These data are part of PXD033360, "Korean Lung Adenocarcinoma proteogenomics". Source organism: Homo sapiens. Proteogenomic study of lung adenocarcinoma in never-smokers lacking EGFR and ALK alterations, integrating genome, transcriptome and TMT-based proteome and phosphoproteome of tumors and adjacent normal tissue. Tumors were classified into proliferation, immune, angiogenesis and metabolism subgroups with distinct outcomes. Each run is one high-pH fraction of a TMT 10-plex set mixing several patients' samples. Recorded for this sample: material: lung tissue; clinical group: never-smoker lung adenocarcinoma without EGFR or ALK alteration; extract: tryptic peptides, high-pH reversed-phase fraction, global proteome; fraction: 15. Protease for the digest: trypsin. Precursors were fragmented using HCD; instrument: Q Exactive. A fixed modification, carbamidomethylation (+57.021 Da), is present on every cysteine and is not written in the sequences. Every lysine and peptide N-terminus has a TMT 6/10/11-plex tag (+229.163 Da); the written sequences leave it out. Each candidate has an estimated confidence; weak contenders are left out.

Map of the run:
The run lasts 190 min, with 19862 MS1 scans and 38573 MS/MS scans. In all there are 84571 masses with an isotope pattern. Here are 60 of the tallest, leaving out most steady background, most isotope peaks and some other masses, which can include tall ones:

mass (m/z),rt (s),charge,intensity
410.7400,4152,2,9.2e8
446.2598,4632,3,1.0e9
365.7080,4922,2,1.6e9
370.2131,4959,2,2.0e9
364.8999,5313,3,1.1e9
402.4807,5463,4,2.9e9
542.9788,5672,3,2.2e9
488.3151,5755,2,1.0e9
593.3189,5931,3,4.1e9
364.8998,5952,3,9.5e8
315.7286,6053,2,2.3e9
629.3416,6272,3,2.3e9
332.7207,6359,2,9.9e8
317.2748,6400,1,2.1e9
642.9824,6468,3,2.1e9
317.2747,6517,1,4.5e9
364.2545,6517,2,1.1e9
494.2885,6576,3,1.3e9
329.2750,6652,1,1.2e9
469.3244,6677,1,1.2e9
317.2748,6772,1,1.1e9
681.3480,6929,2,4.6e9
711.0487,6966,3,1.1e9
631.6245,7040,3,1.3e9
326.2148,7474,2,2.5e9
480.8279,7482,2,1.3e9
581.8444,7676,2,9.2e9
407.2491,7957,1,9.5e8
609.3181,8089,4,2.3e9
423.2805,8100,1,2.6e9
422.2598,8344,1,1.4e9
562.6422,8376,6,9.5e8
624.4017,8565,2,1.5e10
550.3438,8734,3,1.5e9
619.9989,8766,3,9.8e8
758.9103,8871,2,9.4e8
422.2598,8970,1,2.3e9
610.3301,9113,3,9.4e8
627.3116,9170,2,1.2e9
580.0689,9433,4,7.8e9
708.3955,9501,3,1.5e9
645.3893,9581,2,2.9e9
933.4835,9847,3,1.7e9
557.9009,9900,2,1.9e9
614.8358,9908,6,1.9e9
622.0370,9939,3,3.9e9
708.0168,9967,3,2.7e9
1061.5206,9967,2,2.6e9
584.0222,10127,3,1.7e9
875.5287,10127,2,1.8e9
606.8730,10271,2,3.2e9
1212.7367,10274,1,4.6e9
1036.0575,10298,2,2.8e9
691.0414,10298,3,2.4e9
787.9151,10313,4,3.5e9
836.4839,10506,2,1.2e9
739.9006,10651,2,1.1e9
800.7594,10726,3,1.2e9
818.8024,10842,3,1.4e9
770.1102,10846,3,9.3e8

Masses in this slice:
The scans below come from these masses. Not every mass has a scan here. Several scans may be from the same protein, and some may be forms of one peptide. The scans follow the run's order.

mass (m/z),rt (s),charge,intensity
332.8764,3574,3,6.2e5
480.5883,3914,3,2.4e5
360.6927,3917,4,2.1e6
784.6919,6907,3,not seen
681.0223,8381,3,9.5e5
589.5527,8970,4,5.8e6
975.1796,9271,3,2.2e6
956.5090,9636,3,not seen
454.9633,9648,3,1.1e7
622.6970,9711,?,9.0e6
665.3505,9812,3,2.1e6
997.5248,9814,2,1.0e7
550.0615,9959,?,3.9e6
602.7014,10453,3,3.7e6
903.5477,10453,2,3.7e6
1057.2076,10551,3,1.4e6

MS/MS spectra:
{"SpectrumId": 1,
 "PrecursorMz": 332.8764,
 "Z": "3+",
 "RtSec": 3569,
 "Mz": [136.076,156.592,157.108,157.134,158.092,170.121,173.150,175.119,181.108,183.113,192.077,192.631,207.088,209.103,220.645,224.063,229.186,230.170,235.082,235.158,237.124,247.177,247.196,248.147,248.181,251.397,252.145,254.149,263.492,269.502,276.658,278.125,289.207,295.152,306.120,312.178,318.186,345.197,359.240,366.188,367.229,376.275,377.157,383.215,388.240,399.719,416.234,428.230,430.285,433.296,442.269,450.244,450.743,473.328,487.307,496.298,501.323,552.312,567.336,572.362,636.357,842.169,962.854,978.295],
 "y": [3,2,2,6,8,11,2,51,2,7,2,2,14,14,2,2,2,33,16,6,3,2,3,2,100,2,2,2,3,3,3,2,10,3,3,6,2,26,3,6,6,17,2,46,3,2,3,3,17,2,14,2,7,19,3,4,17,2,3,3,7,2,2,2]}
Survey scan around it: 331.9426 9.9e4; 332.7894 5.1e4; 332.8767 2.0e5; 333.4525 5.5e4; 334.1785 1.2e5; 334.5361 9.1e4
Proposed sequence: ISAIAHR, probability 0.95
Matched peaks:
175.119 y1
312.178 y2
156.592 y2^2
383.215 y3
496.298 y4
567.336 y5
430.285 b2
501.323 b3
157.108 y1-18
158.092 y1-17
295.152 y2-17
366.188 y3-17
636.357 y6-18
473.328 a3
230.170 tag ion

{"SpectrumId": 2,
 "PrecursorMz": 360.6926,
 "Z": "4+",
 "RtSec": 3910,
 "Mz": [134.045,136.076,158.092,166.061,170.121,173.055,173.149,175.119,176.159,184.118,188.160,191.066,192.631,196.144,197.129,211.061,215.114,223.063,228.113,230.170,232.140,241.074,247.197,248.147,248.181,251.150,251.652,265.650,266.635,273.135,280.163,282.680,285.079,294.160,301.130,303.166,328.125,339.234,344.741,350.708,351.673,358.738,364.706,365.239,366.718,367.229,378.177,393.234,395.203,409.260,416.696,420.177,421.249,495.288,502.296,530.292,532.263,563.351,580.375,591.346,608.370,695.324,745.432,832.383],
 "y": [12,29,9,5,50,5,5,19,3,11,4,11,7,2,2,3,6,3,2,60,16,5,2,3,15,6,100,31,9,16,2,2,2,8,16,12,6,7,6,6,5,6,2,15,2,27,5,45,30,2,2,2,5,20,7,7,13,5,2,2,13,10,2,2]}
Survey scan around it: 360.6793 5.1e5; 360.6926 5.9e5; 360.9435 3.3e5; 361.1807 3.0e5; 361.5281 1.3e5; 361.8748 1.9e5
Proposed sequence: HQIHYHYGR, probability 0.99
Matched peaks:
175.119 y1
232.140 y2
395.203 y3
532.263 y4
266.635 y4^2
695.324 y5
832.383 y6
416.696 y6^2
367.229 b1
184.118 b1^2
495.288 b2
248.147 b2^2
608.370 b3
745.432 b4
158.092 y1-17
215.114 y2-17
378.177 y3-17
591.346 b3-17
364.706 b4-17^2
339.234 a1
580.375 a3
136.076 immonium Y
230.170 tag ion

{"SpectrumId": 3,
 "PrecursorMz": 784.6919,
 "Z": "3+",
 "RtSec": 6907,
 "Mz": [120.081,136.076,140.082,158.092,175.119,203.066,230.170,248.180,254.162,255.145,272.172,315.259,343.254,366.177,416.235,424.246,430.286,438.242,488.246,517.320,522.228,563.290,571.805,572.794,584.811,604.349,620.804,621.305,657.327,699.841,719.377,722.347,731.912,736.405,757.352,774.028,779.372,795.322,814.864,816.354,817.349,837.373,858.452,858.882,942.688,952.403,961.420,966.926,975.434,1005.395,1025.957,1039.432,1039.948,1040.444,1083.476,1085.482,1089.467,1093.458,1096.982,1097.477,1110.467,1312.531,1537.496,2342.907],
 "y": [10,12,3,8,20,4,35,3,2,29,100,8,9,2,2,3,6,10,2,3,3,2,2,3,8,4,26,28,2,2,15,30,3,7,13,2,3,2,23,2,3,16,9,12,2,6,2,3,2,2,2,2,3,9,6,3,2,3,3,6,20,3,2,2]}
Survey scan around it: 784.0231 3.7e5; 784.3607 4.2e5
Proposed sequence: LSSSDRYSDASDDSFSEPR picked at isotope +2, probability 0.99
Matched peaks:
175.119 y1
272.172 y2
488.246 y4
722.347 y6
837.373 y7
952.403 y8
1039.432 y9
1110.467 y10
1312.531 y12
816.354 y14^2
343.254 b1
430.286 b2
517.320 b3
604.349 b4
719.377 b5
438.242 b6^2
563.290 b8^2
620.804 b9^2
699.841 b11^2
757.352 b12^2
814.864 b13^2
975.434 b16^2
1039.948 b17^2
158.092 y1-17
254.162 y2-18
255.145 y2-17
858.452 b6-17
966.926 b16-17^2
315.259 a1
203.066 int SD
522.228 int SDRY
120.081 immonium F
136.076 immonium Y
230.170 tag ion
621.305 b9^2+i
1040.444 b17^2+i

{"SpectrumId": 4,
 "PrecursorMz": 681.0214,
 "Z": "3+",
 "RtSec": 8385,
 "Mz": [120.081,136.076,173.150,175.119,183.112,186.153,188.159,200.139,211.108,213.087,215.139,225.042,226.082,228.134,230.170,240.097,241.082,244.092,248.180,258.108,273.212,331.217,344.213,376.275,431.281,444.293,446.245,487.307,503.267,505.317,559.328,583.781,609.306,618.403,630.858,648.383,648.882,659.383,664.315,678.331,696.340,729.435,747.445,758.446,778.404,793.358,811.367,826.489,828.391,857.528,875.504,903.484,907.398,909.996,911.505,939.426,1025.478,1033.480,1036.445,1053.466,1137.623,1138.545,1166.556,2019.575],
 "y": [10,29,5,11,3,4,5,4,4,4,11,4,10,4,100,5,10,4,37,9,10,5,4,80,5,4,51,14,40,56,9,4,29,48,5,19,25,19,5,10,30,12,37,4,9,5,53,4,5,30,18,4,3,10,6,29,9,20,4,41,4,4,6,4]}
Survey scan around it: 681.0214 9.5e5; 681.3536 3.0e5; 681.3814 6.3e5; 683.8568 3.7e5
Proposed sequence: TDYSDQNLQELEK, probability 0.99
Matched peaks:
376.275 y1
505.317 y2
618.403 y3
747.445 y4
875.504 y5
331.217 b1
446.245 b2
609.306 b3
696.340 b4
811.367 b5
939.426 b6
1053.466 b7
1166.556 b8
487.307 y2-18
729.435 y4-18
678.331 b4-18
793.358 b5-18
1036.445 b7-17
1025.478 a7
200.139 int NL-28
228.134 int NL
240.097 int QE-18
244.092 int DQ
258.108 int QE
136.076 immonium Y
230.170 tag ion

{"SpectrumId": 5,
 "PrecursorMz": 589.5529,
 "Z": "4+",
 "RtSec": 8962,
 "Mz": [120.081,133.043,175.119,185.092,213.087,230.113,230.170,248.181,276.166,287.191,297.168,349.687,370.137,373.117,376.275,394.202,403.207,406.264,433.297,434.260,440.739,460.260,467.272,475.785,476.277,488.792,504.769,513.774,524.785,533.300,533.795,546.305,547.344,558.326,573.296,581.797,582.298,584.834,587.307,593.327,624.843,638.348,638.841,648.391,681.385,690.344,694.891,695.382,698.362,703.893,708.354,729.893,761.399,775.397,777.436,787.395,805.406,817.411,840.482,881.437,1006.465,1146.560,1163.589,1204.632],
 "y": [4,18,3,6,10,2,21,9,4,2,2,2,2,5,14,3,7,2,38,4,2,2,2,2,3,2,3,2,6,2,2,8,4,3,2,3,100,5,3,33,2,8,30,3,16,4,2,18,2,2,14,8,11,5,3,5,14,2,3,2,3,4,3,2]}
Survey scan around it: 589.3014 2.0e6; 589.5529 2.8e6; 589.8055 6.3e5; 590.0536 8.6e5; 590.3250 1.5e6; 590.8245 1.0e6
Proposed sequence: GFLTERDDILCPDCGK picked at isotope +1, probability 0.99
Matched peaks:
376.275 y1
433.297 y2
593.327 y3
297.168 y3^2
708.354 y4
805.406 y5
403.207 y5^2
287.191 b1
434.260 b2
547.344 b3
648.391 b4
777.436 b5
467.272 b6^2
524.785 b7^2
1163.589 b8
582.298 b8^2
638.841 b9^2
695.382 b10^2
775.397 b11^2
881.437 b13^2
690.344 y4-18
787.395 y5-18
394.202 y5-18^2
587.307 y8-18^2
1146.560 b8-17
573.296 b8-18^2
406.264 a2
185.092 int PD-28
213.087 int PD
373.117 int CPD
120.081 immonium F
133.043 immonium C(cam)
230.170 tag ion

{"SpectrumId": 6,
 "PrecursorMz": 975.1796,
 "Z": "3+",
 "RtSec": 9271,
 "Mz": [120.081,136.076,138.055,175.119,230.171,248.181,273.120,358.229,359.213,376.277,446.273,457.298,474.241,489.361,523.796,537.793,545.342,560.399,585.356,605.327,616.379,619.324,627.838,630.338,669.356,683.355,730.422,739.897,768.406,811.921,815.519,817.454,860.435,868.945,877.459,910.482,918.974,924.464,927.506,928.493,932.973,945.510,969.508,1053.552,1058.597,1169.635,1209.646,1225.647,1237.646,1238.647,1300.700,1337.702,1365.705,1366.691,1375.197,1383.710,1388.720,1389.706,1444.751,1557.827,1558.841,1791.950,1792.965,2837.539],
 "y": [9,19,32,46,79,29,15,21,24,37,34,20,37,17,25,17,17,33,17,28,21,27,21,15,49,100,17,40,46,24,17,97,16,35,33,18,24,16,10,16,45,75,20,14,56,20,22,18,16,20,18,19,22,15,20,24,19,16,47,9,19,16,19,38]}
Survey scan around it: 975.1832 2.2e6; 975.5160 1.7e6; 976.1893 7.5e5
Proposed sequence: EDRPISFYQLGSNQLQSNAVSLAR picked at isotope +1, probability 0.99
Matched peaks:
175.119 y1
446.273 y4
545.342 y5
616.379 y6
730.422 y7
817.454 y8
945.510 y9
1058.597 y10
1300.700 y12
1444.751 y14
1557.827 y15
359.213 b1
474.241 b2
630.338 b3
927.506 b6
537.793 b7^2
1237.646 b8
619.324 b8^2
1365.705 b9
683.355 b9^2
739.897 b10^2
768.406 b11^2
811.921 b12^2
868.945 b13^2
932.973 b14^2
1053.552 b16^2
928.493 y9-17
1169.635 y11-17
910.482 b6-17
860.435 b13-17^2
924.464 b14-17^2
1209.646 a8
1337.702 a9
273.120 int SNA
120.081 immonium F
136.076 immonium Y
230.171 tag ion
1238.647 b8+i
1558.841 y15+i

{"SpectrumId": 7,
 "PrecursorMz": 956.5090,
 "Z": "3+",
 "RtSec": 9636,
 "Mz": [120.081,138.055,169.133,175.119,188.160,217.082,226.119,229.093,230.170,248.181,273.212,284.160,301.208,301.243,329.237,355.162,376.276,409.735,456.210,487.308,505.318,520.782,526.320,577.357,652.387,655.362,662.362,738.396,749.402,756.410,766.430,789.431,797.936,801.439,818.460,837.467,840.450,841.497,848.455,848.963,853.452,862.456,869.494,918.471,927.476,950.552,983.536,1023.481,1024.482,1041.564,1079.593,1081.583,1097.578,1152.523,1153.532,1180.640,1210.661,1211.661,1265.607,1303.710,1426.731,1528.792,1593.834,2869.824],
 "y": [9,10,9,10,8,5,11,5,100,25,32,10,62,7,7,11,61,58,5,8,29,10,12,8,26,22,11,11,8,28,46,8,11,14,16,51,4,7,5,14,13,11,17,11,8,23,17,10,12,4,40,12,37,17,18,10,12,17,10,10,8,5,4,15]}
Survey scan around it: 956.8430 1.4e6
Proposed sequence: APQETLNGGITDM[Oxidation]LTELANFEK picked at isotope +1, probability 0.90
Matched peaks:
376.276 y1
505.318 y2
652.387 y3
766.430 y4
837.467 y5
950.552 y6
1079.593 y7
1180.640 y8
301.208 b1
526.320 b3
655.362 b4
756.410 b5
869.494 b6
983.536 b7
1097.578 b9
1210.661 b10
1426.731 b12
487.308 y2-18
749.402 y4-17
738.396 b5-18
273.212 a1
841.497 a6
217.082 int TD
226.119 int PQ
229.093 int NGG
355.162 int PQE
456.210 int PQET
120.081 immonium F
230.170 tag ion
1211.661 b10+i

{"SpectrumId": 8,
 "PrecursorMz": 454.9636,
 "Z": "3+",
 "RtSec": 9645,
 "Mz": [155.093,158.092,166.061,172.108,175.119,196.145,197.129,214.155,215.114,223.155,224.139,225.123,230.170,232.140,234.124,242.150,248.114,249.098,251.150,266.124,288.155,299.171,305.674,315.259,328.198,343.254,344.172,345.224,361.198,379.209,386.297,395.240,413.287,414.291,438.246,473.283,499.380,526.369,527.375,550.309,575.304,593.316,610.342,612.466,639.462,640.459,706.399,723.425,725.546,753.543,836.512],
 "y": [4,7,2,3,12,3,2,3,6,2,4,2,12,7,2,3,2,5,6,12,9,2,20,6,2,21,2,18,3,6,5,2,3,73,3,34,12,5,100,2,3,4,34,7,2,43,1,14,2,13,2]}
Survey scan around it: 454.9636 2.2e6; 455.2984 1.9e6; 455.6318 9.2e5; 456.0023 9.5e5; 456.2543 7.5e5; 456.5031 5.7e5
Proposed sequence: LALILHQLGR, probability 0.99
Matched peaks:
175.119 y1
232.140 y2
345.224 y3
473.283 y4
610.342 y5
305.674 y5^2
723.425 y6
836.512 y7
343.254 b1
414.291 b2
527.375 b3
640.459 b4
753.543 b5
158.092 y1-17
215.114 y2-17
328.198 y3-17
593.316 y5-17
706.399 y6-17
315.259 a1
386.297 a2
499.380 a3
612.466 a4
725.546 a5
214.155 int QL-28
223.155 int LH-28
242.150 int QL
251.150 int LH
266.124 int HQ
299.171 int QLG
379.209 int LHQ
230.170 tag ion

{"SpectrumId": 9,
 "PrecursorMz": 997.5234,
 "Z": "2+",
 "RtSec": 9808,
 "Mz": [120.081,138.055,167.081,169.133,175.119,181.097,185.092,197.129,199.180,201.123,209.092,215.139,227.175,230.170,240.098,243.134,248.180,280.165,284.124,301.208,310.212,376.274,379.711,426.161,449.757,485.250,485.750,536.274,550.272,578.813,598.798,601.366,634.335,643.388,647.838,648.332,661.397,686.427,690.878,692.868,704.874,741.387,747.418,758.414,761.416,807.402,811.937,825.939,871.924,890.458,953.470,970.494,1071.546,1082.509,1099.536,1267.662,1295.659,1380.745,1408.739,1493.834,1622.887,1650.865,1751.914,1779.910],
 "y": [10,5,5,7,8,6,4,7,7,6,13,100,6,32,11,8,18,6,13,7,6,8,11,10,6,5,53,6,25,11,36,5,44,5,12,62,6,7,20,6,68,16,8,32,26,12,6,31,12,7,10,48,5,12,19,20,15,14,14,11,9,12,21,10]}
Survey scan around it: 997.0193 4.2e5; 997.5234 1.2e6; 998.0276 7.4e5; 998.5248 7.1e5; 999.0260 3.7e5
Proposed sequence: AWRDPDEPVLLEEPV, probability 0.99
Matched peaks:
215.139 y2
301.208 b1
643.388 b3
758.414 b4
970.494 b6
1099.536 b7
550.272 b7^2
598.798 b8^2
1295.659 b9
648.332 b9^2
1408.739 b10
704.874 b10^2
761.416 b11^2
1650.865 b12
825.939 b12^2
1779.910 b13
890.458 b13^2
197.129 y2-18
741.387 b4-17
953.470 b6-17
1082.509 b7-17
1071.546 a7
1267.662 a9
1380.745 a10
1751.914 a13
199.180 int LL-28
227.175 int LL
243.134 int LE
310.212 int PVL
230.170 tag ion

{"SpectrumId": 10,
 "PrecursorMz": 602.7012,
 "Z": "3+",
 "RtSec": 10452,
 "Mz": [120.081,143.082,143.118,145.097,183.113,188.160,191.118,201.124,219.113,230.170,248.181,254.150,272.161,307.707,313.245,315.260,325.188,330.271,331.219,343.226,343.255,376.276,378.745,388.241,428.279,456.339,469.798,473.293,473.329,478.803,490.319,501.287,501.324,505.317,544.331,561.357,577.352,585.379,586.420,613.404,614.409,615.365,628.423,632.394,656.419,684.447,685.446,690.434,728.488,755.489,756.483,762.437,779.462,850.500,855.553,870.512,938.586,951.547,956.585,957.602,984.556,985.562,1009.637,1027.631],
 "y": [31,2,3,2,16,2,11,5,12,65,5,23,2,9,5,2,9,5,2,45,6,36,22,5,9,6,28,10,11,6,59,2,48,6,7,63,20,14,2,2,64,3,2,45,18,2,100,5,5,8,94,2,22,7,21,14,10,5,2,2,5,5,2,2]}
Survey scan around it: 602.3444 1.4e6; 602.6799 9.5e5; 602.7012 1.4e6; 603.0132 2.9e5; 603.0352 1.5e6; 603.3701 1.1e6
Proposed sequence: TGIIAAVTAFAANK, probability 0.99
Matched peaks:
376.276 y1
490.319 y2
561.357 y3
632.394 y4
779.462 y5
850.500 y6
951.547 y7
331.219 b1
388.241 b2
501.324 b3
614.409 b4
685.446 b5
756.483 b6
855.553 b7
1027.631 b9
473.293 y2-17
544.331 y3-17
615.365 y4-17
762.437 y5-17
938.586 b8-18
473.329 a3
728.488 a6
143.082 int AA
183.113 int VT-18
191.118 int AF-28
201.124 int VT
219.113 int AF
254.150 int AVT-18
272.161 int AVT
120.081 immonium F
230.170 tag ion

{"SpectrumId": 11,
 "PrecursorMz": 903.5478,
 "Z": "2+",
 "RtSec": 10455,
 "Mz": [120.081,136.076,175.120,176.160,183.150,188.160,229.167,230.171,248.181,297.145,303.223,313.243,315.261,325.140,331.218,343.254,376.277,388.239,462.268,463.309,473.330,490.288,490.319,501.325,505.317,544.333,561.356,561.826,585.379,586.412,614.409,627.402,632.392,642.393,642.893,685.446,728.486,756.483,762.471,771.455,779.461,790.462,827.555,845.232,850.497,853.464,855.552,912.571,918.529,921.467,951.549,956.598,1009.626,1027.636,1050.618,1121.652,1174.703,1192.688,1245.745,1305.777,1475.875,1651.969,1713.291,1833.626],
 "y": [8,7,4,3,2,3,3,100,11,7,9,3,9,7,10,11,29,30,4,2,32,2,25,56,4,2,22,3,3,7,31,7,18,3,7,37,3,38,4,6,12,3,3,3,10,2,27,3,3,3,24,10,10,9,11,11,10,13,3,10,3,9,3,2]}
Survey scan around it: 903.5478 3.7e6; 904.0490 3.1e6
The same neutral mass as scan 10, at another charge and at about the same time. Recurring here: that scan's b9, y1, y2, y3, y4, y5, y6 and y7.
Proposed sequence: TGIIAAVTAFAANK, probability 0.99
Matched peaks:
376.277 y1
490.319 y2
561.356 y3
632.392 y4
779.461 y5
850.497 y6
951.549 y7
1050.618 y8
1121.652 y9
1192.688 y10
1305.777 y11
1475.875 y13
331.218 b1
388.239 b2
501.325 b3
614.409 b4
685.446 b5
756.483 b6
855.552 b7
956.598 b8
1027.636 b9
1174.703 b10
1245.745 b11
544.333 y3-17
1009.626 b9-18
303.223 a1
473.330 a3
586.412 a4
728.486 a6
827.555 a7
120.081 immonium F
230.171 tag ion

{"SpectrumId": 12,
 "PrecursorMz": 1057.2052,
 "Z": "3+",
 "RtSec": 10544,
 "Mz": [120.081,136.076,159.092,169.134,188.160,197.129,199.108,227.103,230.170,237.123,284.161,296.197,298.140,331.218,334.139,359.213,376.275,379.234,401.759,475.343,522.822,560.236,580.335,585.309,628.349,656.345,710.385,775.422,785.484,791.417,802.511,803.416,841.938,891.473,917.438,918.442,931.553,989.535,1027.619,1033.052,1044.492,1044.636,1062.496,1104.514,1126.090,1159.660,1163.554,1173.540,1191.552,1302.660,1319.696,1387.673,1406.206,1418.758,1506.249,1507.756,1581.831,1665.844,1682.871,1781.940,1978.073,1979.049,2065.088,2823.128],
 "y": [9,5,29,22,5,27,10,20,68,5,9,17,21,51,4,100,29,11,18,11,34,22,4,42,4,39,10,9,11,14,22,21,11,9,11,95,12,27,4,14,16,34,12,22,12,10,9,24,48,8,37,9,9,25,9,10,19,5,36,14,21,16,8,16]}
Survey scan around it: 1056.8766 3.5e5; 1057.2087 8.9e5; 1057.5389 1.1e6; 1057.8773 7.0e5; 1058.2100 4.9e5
Proposed sequence: EPEAFDWSPVVTYVCDLEGNRVK picked at isotope +1, probability 0.99
Matched peaks:
376.275 y1
475.343 y2
802.511 y5
401.759 y5^2
931.553 y6
1044.636 y7
522.822 y7^2
1159.660 y8
580.335 y8^2
1319.696 y9
1418.758 y10
1581.831 y11
791.417 y11^2
1682.871 y12
841.938 y12^2
1781.940 y13
891.473 y13^2
1978.073 y15
989.535 y15^2
2065.088 y16
1033.052 y16^2
1126.090 y17^2
359.213 b1
585.309 b3
656.345 b4
803.416 b5
918.442 b6
1104.514 b7
1191.552 b8
1387.673 b10
785.484 y5-17
1027.619 y7-17
1302.660 y9-17
1665.844 y12-17
1173.540 b8-18
331.218 a1
628.349 a4
775.422 a5
1163.554 a8
169.134 int PV-28
197.129 int PV
199.108 int PE-28
227.103 int PE
284.161 int SPV
296.197 int PVV
298.140 int PEA
334.139 int AFD
560.236 int PEAFD
120.081 immonium F
136.076 immonium Y
159.092 immonium W
230.170 tag ion

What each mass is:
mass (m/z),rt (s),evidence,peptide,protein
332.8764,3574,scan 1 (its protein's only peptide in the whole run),ISAIAHR,GDE1 (rests on one peptide)
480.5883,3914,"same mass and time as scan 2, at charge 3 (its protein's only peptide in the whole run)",HQIHYHYGR,IFIT5 (rests on one peptide)
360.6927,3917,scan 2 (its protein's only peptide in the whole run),HQIHYHYGR,IFIT5 (rests on one peptide)
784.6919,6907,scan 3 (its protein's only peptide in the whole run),LSSSDRYSDASDDSFSEPR picked at isotope +2,CTPS2 (rests on one peptide)
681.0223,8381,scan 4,TDYSDQNLQELEK,NNMT
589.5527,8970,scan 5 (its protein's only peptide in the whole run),GFLTERDDILCPDCGK picked at isotope +1,FHL2 (rests on one peptide)
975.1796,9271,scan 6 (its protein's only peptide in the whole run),EDRPISFYQLGSNQLQSNAVSLAR picked at isotope +1,ASAP2 (rests on one peptide)
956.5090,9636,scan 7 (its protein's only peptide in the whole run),APQETLNGGITDM[Oxidation]LTELANFEK picked at isotope +1,POLB (rests on one peptide)
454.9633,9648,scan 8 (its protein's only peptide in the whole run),LALILHQLGR,TTC7B (rests on one peptide)
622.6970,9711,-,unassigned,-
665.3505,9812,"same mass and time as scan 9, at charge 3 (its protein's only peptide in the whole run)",AWRDPDEPVLLEEPV,AKR1A1 (rests on one peptide)
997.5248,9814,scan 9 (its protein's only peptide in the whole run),AWRDPDEPVLLEEPV,AKR1A1 (rests on one peptide)
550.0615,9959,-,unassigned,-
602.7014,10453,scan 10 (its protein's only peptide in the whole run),TGIIAAVTAFAANK,AOX1 (rests on one peptide)
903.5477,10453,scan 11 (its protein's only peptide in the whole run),TGIIAAVTAFAANK,AOX1 (rests on one peptide)
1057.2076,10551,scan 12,EPEAFDWSPVVTYVCDLEGNRVK picked at isotope +1,NNMT

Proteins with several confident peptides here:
- Scans 4 and 12: 2 peptides of Nicotinamide N-methyltransferase (NNMT, P40261). These scans cover residues 84-96 and 101-123 of its 264 residues.